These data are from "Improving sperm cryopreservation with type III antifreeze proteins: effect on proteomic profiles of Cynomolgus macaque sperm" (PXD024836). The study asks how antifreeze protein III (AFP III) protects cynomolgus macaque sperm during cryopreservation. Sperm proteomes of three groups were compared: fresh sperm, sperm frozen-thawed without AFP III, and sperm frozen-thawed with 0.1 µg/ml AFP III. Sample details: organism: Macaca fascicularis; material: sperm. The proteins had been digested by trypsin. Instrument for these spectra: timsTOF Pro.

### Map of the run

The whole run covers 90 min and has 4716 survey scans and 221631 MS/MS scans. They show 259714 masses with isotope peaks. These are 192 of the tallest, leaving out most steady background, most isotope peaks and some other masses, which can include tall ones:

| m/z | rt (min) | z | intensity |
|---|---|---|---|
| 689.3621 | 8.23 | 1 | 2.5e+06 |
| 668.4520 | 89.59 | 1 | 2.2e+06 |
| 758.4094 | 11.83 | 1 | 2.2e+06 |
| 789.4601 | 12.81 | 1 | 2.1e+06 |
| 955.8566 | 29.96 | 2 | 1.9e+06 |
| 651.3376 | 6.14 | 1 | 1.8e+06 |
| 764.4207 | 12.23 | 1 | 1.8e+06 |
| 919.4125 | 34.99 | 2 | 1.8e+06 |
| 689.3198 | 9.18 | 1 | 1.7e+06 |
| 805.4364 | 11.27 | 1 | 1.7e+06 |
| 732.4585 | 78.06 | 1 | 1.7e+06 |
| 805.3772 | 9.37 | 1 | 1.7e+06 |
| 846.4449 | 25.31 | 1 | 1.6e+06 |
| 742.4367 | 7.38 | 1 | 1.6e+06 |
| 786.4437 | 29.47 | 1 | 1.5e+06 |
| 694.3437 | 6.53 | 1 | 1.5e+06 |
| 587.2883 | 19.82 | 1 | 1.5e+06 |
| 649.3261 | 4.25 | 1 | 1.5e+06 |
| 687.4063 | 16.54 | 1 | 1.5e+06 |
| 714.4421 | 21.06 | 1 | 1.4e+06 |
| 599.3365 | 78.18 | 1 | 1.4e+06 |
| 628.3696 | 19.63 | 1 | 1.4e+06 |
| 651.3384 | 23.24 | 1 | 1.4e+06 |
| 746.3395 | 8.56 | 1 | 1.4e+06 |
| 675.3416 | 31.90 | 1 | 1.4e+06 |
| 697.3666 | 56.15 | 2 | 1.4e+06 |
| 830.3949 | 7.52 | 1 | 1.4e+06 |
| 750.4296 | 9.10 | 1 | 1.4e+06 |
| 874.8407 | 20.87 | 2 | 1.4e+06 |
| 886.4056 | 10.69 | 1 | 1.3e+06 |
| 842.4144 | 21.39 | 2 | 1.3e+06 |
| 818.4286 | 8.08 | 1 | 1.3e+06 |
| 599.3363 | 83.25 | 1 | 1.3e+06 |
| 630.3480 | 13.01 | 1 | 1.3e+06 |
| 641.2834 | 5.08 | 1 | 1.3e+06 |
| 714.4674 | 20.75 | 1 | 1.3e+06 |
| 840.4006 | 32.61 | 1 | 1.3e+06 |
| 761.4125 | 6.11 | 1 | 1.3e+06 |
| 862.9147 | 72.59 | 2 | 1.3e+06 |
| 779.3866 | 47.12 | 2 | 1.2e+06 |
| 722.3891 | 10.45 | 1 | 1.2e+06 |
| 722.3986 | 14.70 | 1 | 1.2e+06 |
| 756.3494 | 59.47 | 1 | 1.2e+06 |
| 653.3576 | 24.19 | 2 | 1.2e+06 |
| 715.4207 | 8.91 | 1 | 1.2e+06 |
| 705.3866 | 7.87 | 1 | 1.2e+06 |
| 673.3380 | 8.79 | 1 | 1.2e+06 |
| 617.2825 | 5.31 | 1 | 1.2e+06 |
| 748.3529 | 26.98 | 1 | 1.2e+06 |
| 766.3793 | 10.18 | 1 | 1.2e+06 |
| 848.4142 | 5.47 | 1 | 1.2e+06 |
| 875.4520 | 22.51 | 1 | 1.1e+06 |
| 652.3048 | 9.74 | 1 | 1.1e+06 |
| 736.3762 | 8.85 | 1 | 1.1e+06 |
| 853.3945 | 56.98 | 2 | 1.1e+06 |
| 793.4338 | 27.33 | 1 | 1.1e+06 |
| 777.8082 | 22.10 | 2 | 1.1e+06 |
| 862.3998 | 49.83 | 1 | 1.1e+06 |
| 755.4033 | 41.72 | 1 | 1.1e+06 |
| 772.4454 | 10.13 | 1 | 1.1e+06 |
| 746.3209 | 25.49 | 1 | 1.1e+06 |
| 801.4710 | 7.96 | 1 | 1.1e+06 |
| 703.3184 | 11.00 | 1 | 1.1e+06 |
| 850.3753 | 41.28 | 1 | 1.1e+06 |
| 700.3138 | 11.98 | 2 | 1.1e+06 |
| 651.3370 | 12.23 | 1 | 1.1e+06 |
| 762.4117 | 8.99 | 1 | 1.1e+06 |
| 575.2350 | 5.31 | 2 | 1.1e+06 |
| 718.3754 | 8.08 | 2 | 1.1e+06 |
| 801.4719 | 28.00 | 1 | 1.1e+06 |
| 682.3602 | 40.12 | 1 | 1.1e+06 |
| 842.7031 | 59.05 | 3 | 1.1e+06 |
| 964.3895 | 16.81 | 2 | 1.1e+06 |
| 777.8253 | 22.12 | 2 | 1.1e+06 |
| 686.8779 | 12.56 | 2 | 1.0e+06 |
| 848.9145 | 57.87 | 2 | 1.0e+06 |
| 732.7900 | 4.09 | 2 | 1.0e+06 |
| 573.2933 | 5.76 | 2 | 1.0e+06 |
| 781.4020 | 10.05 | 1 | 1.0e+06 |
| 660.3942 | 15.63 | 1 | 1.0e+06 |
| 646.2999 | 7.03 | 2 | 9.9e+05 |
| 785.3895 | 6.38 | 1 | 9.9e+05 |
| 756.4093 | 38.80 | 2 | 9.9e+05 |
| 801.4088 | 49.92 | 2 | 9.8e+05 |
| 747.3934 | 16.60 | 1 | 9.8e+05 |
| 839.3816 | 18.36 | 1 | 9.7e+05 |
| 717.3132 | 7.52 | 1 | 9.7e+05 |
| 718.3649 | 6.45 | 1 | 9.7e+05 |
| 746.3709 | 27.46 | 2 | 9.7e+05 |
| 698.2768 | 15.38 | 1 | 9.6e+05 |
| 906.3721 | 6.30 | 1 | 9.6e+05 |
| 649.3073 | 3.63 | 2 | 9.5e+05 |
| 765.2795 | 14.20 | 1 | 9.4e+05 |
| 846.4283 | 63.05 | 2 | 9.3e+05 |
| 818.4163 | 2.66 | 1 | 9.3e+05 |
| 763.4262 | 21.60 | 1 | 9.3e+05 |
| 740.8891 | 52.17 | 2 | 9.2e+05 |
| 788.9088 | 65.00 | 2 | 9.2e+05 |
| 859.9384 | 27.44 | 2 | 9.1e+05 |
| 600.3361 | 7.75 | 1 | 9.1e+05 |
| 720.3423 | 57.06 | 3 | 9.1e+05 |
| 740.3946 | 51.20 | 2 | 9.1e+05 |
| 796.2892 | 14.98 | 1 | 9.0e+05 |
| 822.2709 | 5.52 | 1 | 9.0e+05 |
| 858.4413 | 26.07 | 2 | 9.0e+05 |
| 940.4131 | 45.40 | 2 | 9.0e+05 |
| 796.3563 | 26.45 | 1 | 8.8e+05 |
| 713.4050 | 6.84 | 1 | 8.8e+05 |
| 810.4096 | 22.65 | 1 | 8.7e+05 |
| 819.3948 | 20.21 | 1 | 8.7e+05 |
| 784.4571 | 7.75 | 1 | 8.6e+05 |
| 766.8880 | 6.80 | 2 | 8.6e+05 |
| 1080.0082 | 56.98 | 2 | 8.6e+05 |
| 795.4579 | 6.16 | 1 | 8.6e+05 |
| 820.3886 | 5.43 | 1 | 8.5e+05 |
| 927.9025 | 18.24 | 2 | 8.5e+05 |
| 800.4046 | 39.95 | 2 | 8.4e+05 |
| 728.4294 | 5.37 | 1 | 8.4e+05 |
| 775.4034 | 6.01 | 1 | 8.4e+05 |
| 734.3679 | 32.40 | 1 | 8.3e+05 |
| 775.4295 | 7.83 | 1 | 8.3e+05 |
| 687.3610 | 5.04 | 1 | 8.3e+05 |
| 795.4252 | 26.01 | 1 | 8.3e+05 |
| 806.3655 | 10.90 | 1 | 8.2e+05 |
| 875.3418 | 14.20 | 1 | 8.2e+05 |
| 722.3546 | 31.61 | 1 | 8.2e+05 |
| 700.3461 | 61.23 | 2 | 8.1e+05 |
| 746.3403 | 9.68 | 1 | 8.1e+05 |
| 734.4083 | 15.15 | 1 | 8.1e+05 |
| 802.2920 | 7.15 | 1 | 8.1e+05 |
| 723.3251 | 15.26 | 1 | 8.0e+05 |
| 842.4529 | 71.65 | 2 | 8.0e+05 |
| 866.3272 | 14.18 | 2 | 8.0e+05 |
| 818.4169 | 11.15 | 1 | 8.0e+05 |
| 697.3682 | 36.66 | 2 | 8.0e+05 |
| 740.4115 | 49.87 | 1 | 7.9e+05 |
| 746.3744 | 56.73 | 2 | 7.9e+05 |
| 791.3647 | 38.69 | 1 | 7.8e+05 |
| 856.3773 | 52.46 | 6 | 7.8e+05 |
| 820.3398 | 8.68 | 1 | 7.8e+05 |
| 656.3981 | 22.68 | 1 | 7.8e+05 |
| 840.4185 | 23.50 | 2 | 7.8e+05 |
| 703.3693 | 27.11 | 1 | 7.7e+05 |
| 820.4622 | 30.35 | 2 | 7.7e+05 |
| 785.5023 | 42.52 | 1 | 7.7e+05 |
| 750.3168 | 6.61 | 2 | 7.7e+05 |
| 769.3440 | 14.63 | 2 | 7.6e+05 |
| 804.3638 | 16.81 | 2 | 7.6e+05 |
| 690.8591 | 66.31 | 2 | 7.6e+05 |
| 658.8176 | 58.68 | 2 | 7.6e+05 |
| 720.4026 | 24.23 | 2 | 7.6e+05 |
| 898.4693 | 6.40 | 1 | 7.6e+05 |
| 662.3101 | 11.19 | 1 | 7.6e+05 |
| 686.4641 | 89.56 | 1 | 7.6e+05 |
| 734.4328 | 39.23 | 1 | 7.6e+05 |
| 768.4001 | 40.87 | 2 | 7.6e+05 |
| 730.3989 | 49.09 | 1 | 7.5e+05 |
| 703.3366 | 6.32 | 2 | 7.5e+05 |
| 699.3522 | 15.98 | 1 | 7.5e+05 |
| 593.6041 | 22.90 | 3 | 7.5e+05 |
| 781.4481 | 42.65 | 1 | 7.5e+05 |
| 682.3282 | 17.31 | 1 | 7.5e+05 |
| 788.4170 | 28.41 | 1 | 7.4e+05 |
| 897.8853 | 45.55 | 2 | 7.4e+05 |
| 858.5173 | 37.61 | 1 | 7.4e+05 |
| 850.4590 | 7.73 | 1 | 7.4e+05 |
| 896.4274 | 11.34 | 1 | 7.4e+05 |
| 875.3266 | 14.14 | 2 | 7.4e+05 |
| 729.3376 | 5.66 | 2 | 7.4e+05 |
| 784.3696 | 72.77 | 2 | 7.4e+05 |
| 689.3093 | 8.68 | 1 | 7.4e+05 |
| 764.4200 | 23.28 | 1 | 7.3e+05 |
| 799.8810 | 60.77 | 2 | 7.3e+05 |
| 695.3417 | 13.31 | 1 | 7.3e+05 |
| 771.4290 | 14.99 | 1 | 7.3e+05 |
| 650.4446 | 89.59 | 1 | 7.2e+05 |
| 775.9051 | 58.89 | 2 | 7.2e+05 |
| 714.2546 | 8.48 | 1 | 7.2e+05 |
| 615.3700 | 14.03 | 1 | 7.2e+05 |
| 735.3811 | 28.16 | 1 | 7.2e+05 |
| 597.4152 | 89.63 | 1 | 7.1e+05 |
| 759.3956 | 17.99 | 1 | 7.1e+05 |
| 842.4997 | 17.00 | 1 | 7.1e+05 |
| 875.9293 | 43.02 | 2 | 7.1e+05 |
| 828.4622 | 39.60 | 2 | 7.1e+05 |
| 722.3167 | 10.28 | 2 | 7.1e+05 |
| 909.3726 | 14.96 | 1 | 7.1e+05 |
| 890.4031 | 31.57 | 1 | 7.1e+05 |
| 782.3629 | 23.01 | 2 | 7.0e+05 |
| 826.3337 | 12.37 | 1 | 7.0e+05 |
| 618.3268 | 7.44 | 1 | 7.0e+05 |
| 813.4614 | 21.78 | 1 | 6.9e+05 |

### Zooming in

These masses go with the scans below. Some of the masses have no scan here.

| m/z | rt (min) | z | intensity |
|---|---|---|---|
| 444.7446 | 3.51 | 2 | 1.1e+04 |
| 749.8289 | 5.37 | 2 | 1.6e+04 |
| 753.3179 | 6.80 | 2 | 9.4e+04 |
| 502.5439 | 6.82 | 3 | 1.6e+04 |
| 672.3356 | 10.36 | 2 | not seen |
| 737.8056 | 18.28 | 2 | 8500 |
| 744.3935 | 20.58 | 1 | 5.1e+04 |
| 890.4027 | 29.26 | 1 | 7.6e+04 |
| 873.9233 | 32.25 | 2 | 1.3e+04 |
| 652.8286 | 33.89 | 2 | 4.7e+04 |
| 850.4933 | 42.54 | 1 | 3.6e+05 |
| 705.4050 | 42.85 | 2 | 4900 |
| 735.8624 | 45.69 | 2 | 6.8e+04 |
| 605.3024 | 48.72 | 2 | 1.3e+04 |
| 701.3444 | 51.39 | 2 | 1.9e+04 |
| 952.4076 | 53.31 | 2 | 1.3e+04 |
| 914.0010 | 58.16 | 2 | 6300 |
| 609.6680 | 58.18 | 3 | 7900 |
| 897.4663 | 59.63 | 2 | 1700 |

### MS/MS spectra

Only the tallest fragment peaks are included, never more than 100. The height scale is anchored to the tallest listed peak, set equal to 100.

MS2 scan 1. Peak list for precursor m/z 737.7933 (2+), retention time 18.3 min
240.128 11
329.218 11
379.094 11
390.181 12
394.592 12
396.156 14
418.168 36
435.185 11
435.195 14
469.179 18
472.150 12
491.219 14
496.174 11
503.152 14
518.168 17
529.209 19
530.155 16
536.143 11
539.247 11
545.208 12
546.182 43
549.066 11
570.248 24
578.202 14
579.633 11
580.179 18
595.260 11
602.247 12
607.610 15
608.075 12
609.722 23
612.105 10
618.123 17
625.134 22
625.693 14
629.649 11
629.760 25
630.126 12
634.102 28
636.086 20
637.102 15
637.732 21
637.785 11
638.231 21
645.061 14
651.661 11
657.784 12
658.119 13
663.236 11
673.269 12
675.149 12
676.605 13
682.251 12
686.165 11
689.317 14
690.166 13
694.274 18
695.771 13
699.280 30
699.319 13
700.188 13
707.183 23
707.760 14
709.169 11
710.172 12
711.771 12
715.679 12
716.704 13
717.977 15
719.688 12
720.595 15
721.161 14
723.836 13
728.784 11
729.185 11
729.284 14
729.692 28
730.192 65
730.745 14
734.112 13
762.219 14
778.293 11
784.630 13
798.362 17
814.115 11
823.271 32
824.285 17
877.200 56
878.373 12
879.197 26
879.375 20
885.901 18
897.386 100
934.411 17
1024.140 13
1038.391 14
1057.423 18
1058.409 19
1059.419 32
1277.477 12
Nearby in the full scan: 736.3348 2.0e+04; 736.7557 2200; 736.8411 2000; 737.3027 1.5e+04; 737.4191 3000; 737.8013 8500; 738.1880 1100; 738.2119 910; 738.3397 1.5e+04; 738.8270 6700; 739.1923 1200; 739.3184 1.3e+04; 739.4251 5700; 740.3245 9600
Top candidate: SLGC(+57.02)C(+57.02)PTEGELHD
Conf.: likely
Assignments: y5 (570.248); y6 (699.280); y8 (897.386); y9 (1057.423); y9^2 (529.209); y11^2 (637.732); y12^2 (694.274); b4 (418.168); b5 (578.202); y8-18 (879.375); b3-18 (240.128); precursor-18^2 (728.784); precursor-17^2 (729.284); y11^2 iso1 (638.231)

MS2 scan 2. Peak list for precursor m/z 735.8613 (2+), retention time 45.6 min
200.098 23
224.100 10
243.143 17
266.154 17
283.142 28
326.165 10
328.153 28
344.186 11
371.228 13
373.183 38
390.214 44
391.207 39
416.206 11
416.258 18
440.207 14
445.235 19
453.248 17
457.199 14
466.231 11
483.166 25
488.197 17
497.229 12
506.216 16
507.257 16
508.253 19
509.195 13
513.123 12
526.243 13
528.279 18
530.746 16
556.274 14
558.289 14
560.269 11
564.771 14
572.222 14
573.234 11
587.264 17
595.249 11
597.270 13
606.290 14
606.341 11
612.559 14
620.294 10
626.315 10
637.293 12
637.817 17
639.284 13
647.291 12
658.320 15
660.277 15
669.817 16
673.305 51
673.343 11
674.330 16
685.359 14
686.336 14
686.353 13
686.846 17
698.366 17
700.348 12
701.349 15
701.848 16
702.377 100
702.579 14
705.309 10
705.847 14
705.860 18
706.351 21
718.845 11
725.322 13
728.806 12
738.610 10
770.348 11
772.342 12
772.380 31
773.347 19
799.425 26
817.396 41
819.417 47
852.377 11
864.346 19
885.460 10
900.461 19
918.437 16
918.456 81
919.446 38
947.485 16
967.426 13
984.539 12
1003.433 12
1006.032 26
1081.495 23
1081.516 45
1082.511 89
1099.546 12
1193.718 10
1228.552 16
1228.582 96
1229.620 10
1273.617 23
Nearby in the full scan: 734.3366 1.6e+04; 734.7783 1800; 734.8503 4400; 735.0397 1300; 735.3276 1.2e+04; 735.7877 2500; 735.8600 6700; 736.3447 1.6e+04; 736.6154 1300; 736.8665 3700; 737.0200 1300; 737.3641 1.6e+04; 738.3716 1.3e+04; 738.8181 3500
Top candidate: AK(+43.01)FYTDPVEMVK
Conf.: possible
Assignments: y6 (702.377); y7 (817.396); y8 (918.456); y9 (1081.516); y10 (1228.582); y11^2 (700.348); b2 (243.143); b3 (390.214); y6-17 (685.359); y8-18 (900.461); y10-17^2 (606.290); b3-17 (373.183); b5-17 (637.293); internal PVEMV (556.274)

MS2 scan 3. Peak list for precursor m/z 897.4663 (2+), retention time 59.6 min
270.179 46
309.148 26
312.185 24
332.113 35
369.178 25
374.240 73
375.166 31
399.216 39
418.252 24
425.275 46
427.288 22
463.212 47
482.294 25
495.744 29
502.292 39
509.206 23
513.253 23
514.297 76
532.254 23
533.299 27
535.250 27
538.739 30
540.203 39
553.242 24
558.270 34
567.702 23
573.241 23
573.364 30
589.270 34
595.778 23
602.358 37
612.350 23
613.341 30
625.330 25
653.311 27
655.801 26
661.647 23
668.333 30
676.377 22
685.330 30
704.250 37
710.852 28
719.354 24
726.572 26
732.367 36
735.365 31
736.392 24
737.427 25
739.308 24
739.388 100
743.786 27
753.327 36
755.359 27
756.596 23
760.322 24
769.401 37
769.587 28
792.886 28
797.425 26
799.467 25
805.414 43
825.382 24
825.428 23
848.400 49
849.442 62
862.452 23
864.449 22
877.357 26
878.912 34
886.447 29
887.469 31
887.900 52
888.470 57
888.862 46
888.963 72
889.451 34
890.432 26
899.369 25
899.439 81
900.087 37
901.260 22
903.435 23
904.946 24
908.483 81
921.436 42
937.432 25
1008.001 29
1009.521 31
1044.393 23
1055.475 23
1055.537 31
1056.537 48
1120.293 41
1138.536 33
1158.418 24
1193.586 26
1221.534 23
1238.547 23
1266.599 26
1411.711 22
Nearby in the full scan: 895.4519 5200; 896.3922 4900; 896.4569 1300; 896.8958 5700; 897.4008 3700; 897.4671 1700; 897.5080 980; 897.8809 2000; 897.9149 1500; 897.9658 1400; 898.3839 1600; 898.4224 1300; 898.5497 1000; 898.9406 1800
Top candidate: PLTLGQEFSGYVQQVK
Conf.: possible
Assignments: y3 (374.240); y4 (502.292); y8 (908.483); y9 (1055.537); y12^2 (685.330); b3 (312.185); b4 (425.275); b5 (482.294); b7 (739.388); b8 (886.447); b11 (1193.586); precursor-18^2 (888.470); precursor-17^2 (888.963)

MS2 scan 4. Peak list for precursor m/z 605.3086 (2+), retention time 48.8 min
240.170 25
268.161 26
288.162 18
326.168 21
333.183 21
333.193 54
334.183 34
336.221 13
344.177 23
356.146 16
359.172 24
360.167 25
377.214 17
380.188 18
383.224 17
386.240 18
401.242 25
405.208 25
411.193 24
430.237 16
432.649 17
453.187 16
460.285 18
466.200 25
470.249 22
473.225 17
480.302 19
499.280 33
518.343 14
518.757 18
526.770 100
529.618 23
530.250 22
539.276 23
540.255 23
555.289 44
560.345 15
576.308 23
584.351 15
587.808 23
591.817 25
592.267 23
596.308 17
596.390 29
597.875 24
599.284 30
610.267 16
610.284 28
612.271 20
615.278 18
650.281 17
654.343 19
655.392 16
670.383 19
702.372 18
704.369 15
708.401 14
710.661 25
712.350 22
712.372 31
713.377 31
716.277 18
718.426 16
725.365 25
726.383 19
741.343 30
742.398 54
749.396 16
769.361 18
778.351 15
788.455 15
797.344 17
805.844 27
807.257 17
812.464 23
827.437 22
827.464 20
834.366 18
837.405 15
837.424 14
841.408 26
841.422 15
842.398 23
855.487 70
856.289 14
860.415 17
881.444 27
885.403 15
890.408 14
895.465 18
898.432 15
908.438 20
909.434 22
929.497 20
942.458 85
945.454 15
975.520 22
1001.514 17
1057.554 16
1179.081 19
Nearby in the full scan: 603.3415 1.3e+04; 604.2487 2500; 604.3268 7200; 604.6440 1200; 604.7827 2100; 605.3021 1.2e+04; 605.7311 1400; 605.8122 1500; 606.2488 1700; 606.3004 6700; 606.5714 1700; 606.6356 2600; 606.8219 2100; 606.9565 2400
Top candidate: GPLTELEHWK
Conf.: probable
Assignments: y2 (333.193); y3 (470.249); y4 (599.284); y5 (712.372); y6 (841.422); y7 (942.458); b3 (268.161); a3 (240.170); precursor-18^2 (596.308)

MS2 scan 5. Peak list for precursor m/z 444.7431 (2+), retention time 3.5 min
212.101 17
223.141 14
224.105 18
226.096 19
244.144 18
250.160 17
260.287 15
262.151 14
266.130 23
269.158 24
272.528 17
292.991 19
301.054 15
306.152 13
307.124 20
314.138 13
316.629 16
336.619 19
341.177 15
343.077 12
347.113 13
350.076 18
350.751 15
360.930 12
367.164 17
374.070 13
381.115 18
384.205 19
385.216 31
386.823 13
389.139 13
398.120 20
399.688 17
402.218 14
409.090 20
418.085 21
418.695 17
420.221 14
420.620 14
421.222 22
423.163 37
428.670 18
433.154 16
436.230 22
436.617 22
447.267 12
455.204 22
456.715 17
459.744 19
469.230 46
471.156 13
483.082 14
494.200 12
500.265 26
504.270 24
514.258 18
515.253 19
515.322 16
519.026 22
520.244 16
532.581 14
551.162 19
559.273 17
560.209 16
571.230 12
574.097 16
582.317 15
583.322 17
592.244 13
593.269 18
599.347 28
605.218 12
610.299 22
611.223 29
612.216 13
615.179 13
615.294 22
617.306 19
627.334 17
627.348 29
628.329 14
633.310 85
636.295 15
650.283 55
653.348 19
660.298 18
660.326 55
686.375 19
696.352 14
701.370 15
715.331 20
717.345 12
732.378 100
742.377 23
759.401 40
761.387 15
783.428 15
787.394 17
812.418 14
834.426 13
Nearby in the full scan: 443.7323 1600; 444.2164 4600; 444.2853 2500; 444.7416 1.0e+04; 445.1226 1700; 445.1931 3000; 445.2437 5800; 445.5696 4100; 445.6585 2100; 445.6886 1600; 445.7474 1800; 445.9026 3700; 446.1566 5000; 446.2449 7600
Top candidate: RVEESLR
Conf.: possible
Competing matches: RVEELSR, unlikely
Different peptides fit this precursor.
Assignments (top candidate): y4 (504.270); y5 (633.310); y6 (732.378); b3 (385.216); b4 (514.258); y5-18 (615.294); b6-18 (696.352); precursor-17^2 (436.230)

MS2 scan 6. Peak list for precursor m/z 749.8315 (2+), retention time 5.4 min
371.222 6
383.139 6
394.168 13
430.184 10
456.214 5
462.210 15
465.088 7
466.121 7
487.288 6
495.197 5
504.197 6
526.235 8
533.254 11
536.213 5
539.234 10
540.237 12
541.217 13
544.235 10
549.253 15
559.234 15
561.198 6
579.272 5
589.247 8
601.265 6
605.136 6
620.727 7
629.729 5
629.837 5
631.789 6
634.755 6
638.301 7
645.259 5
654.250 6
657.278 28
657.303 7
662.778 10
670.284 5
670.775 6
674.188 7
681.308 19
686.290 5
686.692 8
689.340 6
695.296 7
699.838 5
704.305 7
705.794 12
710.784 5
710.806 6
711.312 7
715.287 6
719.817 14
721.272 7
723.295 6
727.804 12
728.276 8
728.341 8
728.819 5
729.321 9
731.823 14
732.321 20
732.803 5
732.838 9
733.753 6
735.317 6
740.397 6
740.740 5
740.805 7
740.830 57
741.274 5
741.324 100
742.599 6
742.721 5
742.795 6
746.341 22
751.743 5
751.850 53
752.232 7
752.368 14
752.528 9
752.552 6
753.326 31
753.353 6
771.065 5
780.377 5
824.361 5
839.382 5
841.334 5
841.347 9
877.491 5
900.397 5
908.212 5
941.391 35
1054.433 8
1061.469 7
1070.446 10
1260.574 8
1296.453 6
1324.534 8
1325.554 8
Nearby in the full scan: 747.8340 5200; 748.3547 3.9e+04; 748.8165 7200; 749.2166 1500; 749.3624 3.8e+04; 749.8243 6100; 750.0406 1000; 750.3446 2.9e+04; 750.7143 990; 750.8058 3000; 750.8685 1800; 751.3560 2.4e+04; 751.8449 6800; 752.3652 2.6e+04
Top candidate: HTYHVDANDRDR
Conf.: confident
Assignments: y6 (746.341); y9^2 (549.253); y10 (1260.574); y11^2 (681.308); b4 (539.234); b5 (638.301); b6 (753.326); b7 (824.361); b11^2 (662.778); y5-18 (657.303); y6-18 (728.341); y6-17 (729.321); b6-18 (735.317); precursor-18^2 (740.830); precursor-17^2 (741.324)

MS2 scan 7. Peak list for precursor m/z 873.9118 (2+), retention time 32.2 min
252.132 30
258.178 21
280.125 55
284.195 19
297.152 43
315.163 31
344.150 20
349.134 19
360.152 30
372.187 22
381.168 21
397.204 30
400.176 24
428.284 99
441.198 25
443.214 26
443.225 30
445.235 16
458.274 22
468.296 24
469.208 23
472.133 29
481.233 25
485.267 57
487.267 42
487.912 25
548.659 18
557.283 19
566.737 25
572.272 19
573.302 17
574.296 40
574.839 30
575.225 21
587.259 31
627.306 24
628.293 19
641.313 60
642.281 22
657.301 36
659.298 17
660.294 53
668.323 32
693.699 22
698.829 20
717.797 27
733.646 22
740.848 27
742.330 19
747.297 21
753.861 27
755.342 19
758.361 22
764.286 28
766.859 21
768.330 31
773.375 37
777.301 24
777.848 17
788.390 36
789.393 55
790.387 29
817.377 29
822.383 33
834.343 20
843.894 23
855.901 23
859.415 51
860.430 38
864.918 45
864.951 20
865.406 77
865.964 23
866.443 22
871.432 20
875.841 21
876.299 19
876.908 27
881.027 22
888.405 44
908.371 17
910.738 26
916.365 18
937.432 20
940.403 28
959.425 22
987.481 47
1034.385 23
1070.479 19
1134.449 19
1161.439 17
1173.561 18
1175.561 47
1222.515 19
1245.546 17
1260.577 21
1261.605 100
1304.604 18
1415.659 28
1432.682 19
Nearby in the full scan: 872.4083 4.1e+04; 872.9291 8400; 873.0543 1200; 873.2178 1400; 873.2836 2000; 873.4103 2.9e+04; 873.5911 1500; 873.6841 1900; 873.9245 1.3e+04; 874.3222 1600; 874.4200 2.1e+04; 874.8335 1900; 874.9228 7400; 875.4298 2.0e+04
Top candidate: NSIQESTQAFDEHLK
Conf.: confident
Assignments: y5 (641.313); y6 (788.390); y7 (859.415); y8 (987.481); y10 (1175.561); y11 (1304.604); y12 (1432.682); y13^2 (773.375); b3 (315.163); b4 (443.225); b5 (572.272); b6 (659.298); b8 (888.405); b9 (959.425); y12-17 (1415.659); b3-18 (297.152); b6-17 (642.281); b7-18 (742.330); precursor-18^2 (864.918); precursor-17^2 (865.406)

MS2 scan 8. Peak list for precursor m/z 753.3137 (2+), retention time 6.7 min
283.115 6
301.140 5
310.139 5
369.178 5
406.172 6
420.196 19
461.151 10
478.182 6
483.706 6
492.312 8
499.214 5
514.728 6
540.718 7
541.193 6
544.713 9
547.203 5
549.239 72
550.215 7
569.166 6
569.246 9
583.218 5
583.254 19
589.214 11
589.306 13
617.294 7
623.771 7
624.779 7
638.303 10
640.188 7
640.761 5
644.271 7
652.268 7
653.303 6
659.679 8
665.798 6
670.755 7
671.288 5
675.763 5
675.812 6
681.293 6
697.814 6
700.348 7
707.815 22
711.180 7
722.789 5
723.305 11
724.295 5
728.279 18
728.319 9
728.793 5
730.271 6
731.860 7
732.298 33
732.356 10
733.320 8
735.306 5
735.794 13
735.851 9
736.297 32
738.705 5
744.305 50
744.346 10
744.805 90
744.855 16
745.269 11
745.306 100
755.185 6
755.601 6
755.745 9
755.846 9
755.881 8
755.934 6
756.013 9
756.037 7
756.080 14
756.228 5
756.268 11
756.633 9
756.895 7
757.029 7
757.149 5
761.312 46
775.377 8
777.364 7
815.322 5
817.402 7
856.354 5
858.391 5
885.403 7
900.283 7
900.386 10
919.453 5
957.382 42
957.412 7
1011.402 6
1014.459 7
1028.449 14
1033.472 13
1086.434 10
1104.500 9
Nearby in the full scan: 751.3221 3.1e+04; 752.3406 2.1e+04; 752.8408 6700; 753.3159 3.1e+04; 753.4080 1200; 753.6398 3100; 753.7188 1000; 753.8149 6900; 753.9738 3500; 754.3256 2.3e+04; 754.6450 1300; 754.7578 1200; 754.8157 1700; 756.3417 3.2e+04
Top candidate: C(+57.02)YHQRPDENMR
Conf.: confident
Assignments: y3 (420.196); y4 (549.239); y6 (761.312); b3 (461.151); b4 (589.214); b5 (745.306); b7 (957.412); b8 (1086.434); y7-17 (900.386); y8-17 (1028.449); y8-17^2 (514.728); y9-17^2 (583.254); b5-17 (728.279); precursor-18^2 (744.305); precursor-17^2 (744.805)

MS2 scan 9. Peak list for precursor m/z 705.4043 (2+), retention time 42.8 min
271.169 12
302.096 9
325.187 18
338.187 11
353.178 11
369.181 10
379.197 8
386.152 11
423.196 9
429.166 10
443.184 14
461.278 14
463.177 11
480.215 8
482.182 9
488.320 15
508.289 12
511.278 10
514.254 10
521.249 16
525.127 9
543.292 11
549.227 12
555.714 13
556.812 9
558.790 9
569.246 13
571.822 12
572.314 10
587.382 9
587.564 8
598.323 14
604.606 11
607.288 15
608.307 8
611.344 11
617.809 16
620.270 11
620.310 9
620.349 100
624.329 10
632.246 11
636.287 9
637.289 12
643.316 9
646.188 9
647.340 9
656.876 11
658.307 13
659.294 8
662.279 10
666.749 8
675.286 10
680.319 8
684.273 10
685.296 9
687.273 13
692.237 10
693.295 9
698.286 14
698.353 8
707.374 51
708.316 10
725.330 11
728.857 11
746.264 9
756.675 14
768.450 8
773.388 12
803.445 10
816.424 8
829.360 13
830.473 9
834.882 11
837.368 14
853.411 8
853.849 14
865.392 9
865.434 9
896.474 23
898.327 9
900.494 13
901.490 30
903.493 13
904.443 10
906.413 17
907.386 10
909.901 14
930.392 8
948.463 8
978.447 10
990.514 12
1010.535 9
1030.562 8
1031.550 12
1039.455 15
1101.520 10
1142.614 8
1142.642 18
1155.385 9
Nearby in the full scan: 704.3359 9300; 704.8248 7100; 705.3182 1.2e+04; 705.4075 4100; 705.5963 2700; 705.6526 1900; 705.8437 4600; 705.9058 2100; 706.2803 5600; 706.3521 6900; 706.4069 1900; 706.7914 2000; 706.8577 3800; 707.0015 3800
Top candidate: VAPLQANEVSILR
Conf.: likely
Assignments: y4 (488.320); y5 (587.382); y7 (830.473); y8 (901.490); y10 (1142.642); y10^2 (571.822); y11^2 (620.349); y2-17 (271.169); y11-18^2 (611.344)

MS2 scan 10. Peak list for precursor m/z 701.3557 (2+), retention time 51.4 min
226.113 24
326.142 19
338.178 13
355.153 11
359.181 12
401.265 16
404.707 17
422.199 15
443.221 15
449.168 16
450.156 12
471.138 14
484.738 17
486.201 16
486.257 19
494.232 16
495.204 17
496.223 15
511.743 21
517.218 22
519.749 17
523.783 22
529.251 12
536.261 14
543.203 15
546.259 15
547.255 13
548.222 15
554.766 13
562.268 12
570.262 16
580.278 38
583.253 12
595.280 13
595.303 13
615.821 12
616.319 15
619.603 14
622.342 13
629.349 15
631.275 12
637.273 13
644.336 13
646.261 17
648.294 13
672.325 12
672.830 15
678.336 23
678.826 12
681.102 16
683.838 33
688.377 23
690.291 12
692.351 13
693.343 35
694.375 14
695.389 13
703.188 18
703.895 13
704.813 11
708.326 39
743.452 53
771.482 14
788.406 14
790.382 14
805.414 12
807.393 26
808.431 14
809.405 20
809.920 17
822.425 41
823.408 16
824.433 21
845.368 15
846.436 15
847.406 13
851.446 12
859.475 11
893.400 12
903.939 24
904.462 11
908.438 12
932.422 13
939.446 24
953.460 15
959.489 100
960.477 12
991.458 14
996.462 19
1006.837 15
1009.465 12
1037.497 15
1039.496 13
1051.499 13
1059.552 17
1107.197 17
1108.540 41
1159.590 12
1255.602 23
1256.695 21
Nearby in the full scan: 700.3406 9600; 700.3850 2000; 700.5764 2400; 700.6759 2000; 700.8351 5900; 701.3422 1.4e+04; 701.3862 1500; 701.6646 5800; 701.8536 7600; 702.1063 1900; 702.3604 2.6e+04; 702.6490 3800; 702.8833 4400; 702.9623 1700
Top candidate: GGGATVHQVTEAFK
Conf.: confident
Assignments: y5 (595.303); y6 (694.375); y7 (822.425); y8 (959.489); y10 (1159.590); y11^2 (615.821); y12^2 (644.336); y13^2 (672.830); b6 (443.221); b7 (580.278); b8 (708.326); b9 (807.393); b10 (908.438); b11 (1037.497); b12 (1108.540); b12^2 (554.766); b13 (1255.602); y7-17 (805.414); b5-18 (326.142); b7-18 (562.268); b9-17 (790.382); b12-17^2 (546.259); precursor-18^2 (692.351); internal TVH (338.178); y11^2 iso1 (616.319)

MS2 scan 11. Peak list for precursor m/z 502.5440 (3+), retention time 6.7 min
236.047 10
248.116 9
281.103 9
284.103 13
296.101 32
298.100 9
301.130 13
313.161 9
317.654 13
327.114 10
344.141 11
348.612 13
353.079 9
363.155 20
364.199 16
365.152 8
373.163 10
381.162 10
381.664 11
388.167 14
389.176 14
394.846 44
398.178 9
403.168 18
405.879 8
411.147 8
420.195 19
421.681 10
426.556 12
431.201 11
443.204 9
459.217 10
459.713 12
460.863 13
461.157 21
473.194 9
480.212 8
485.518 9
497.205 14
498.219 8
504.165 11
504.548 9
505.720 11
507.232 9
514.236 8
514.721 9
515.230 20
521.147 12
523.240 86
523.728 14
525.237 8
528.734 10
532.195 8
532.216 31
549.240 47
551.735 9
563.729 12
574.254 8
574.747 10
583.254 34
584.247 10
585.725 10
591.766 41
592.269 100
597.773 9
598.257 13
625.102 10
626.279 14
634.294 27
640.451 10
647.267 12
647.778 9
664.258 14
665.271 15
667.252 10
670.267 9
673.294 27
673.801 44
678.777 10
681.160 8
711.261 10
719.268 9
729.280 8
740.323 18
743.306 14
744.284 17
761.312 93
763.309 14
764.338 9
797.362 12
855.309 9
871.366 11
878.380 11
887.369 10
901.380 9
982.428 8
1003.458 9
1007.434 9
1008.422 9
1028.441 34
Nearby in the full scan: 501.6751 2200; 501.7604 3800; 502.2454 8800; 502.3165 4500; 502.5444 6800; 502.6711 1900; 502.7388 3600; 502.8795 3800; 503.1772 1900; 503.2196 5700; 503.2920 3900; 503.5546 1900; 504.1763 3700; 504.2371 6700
The same neutral mass as scan 8, in a different charge state and at about the same time. The peaks in common include scan 8's b3, y3, y4 and y6.
Top candidate: C(+57.02)YHQRPDENMR
Conf.: confident
Assignments: y3 (420.195); y4 (549.240); y5 (664.258); y6 (761.312); y6^2 (381.162); y7^2 (459.217); y8^2 (523.240); y9^2 (591.766); y9^3 (394.846); y10^2 (673.294); b3 (461.157); b5^2 (373.163); b6^2 (421.681); y3-17 (403.168); y4-17 (532.216); y6-18 (743.306); y6-17 (744.284); y8-17 (1028.441); y8-18^2 (514.236); y8-17^2 (514.721); y9-17^2 (583.254); a2 (296.101); y10^2 iso1 (673.801)

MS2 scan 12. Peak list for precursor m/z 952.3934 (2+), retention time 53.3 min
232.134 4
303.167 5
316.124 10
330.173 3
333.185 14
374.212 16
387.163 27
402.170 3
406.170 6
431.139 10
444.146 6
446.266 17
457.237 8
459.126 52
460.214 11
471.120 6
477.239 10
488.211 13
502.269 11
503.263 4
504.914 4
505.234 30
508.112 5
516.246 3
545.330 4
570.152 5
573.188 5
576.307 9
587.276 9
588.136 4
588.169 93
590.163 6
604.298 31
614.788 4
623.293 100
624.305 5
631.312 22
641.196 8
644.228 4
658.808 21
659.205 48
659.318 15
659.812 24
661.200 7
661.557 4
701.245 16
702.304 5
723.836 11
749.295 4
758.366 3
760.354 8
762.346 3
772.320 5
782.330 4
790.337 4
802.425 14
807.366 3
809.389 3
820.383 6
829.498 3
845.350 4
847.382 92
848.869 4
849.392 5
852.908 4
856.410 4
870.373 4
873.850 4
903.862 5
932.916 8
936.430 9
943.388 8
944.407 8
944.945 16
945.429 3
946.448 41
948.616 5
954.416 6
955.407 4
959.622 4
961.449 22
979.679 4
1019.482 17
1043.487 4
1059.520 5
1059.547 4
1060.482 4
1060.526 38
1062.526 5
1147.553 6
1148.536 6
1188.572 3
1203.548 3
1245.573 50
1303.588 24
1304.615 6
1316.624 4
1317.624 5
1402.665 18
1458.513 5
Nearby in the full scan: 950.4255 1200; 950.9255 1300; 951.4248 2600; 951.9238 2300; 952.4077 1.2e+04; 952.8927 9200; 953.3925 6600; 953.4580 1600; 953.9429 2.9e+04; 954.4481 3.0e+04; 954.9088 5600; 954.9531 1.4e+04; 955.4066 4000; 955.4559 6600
Top candidate: C(+39.99)EWEAPEGC(+57.02)EQVLTGR
Conf.: likely
Assignments: y2 (232.134); y3 (333.185); y4 (446.266); y5 (545.330); y7 (802.425); y9 (1019.482); y10 (1148.536); y11 (1245.573); y11^2 (623.293); y12 (1316.624); y12^2 (658.808); b3 (459.126); b4 (588.169); b5 (659.205); b12 (1458.513); y8-17 (945.429); y14-18^2 (807.366); b4-18 (570.152); b5-18 (641.196); a3 (431.139); precursor-18^2 (943.388); internal WEA (387.163); internal PEGC(+57.02) (444.146); internal PEGC(+57.02)E (573.188); internal PEGC(+57.02)EQ (701.245); y12 iso1 (1317.624)

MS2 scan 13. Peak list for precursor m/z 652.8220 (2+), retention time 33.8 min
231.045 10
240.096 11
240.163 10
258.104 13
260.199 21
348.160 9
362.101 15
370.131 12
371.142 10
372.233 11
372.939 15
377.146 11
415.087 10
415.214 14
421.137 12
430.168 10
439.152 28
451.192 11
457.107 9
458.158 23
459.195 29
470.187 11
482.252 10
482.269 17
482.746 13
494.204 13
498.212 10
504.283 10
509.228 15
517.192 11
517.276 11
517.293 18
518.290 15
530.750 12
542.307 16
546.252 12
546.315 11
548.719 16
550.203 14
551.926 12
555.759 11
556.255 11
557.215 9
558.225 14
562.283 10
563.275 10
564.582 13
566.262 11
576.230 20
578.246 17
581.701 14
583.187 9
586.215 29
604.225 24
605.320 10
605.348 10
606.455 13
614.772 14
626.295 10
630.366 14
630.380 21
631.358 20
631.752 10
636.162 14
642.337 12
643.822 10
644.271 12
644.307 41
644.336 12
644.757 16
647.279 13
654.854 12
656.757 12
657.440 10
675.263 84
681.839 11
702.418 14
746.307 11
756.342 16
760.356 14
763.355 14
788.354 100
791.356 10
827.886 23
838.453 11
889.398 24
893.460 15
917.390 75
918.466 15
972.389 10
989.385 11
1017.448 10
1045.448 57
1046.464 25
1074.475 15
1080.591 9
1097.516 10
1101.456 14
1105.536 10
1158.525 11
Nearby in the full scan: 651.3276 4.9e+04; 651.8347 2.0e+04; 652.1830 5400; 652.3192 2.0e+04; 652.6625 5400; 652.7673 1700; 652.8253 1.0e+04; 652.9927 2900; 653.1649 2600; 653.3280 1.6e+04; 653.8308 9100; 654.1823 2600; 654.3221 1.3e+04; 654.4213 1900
Top candidate: QD(-18.01)GSSFALEQLK
Conf.: unlikely
Competing matches: QDGSS(-18.01)FALEQLK, unlikely; QDGS(-18.01)SFALEQLK, unlikely
The peaks do not settle the modification site.
Assignments (top candidate): y2 (260.199); y4 (517.293); y5 (630.380); b4 (370.131); b6 (604.225); b7 (675.263); b8 (788.354); b9 (917.390); b10 (1045.448); b11 (1158.525); y8-17 (918.466); b5-18 (439.152); b6-18 (586.215); a8 (760.356); a9 (889.398); a10 (1017.448); precursor-18^2 (643.822); precursor-17^2 (644.307)

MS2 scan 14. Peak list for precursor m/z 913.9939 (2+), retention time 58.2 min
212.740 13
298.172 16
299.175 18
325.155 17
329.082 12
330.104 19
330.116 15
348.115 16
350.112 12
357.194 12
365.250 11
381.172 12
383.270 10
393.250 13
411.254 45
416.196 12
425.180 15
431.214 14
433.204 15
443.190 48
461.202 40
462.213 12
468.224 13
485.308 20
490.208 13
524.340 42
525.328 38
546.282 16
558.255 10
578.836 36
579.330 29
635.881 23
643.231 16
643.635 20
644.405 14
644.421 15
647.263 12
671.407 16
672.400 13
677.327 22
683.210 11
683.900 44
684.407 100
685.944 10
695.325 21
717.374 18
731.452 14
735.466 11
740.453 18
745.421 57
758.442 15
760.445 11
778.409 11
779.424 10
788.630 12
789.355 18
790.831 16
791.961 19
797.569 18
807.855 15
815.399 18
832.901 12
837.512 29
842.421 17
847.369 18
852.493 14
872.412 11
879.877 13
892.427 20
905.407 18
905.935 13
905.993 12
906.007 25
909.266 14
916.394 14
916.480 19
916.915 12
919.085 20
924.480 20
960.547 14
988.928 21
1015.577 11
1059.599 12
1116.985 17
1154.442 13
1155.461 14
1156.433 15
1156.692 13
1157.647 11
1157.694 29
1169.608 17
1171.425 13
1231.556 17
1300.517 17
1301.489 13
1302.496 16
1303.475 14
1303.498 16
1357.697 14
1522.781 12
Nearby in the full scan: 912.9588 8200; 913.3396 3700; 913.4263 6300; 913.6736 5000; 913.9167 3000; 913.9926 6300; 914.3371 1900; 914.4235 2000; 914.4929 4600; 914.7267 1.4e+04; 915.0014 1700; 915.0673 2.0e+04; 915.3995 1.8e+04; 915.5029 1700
Top candidate: DMTIPIPVSKPPVFTGK
Conf.: probable
Assignments: y7 (745.421); y9 (960.547); y10 (1059.599); y11 (1156.692); y11^2 (578.836); y13^2 (683.900); y14^2 (740.453); b3 (348.115); b4 (461.202); b5 (558.255); y14-18^2 (731.452); b3-18 (330.116); b4-18 (443.190)

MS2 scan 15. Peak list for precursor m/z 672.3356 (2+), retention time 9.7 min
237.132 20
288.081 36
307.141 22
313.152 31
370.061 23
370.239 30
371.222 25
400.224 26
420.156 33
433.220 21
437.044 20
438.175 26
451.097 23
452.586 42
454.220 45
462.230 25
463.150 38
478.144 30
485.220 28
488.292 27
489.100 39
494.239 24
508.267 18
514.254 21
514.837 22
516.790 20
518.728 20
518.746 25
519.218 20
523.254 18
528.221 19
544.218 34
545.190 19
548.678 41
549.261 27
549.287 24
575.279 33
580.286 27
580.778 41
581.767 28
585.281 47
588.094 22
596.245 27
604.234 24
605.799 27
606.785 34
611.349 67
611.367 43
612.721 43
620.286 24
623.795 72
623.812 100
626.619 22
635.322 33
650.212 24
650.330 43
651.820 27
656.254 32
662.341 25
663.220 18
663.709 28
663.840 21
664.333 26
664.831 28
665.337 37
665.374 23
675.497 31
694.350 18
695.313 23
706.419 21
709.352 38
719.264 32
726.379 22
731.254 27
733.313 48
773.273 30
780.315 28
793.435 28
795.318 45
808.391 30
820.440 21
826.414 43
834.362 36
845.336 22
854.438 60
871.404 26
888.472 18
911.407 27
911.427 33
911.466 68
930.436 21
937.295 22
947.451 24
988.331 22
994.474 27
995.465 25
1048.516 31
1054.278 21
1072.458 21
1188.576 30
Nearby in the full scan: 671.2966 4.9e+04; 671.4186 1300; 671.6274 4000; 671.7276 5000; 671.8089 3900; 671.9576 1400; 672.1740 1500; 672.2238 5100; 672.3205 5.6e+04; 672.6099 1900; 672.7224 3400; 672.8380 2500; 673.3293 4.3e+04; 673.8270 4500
Top candidate: PPTHGQDVHVTR
Conf.: confident
Assignments: y5 (611.349); y6 (726.379); y7 (854.438); y8 (911.466); y9 (1048.516); y10^2 (575.279); y11^2 (623.812); b4 (433.220); b7 (733.313); b9^2 (485.220); b11^2 (585.281); y6-17 (709.352)

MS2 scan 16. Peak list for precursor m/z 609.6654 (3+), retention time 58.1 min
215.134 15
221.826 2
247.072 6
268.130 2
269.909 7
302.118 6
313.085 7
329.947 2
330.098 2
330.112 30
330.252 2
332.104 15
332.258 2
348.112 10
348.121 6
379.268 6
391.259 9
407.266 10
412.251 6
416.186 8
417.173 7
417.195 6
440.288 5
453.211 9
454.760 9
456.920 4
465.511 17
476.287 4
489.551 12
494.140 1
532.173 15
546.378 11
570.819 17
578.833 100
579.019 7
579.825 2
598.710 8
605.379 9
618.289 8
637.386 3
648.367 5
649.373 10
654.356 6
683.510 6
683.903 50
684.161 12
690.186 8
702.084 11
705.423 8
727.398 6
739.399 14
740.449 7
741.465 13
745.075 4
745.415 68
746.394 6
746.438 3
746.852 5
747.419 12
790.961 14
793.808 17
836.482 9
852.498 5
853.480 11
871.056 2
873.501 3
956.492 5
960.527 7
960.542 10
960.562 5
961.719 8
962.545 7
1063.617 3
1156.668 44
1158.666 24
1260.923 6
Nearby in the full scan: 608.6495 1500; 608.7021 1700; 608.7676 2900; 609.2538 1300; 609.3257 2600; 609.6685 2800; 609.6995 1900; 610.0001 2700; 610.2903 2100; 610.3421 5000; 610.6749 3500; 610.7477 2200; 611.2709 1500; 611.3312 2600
The same neutral mass as scan 14, in a different charge state and at about the same time. Recurring here: scan 14's b3, y7, y9, y11, y11^2, y13^2 and y14^2.
Top candidate: DMTIPIPVSKPPVFTGK
Conf.: probable
Assignments: y6 (648.367); y7 (745.415); y8 (873.501); y9 (960.542); y11 (1156.668); y11^2 (578.833); y13^2 (683.903); y14^2 (740.449); y15^2 (790.961); b2 (247.072); b3 (348.121); y7-18 (727.398); b3-18 (330.112); internal PVSK (412.251)

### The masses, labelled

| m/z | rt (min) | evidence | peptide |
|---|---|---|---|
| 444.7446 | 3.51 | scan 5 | RVEESLR (uncertain) |
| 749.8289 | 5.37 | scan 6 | HTYHVDANDRDR |
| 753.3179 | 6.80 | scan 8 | C(+57.02)YHQRPDENMR |
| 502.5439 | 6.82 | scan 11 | C(+57.02)YHQRPDENMR |
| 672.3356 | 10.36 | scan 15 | PPTHGQDVHVTR |
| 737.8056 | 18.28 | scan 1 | SLGC(+57.02)C(+57.02)PTEGELHD (uncertain) |
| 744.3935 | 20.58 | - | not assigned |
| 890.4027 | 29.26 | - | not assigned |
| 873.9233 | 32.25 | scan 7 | NSIQESTQAFDEHLK |
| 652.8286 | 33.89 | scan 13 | QD(-18.01)GSSFALEQLK (site uncertain) |
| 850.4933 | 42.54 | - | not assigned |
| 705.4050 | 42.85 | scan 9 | VAPLQANEVSILR (uncertain) |
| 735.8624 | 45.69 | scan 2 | AK(+43.01)FYTDPVEMVK (only a guess) |
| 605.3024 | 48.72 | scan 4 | GPLTELEHWK |
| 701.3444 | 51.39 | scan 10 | GGGATVHQVTEAFK |
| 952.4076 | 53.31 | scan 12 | C(+39.99)EWEAPEGC(+57.02)EQVLTGR (uncertain) |
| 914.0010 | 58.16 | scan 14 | DMTIPIPVSKPPVFTGK |
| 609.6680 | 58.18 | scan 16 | DMTIPIPVSKPPVFTGK |
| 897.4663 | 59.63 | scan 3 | PLTLGQEFSGYVQQVK (uncertain) |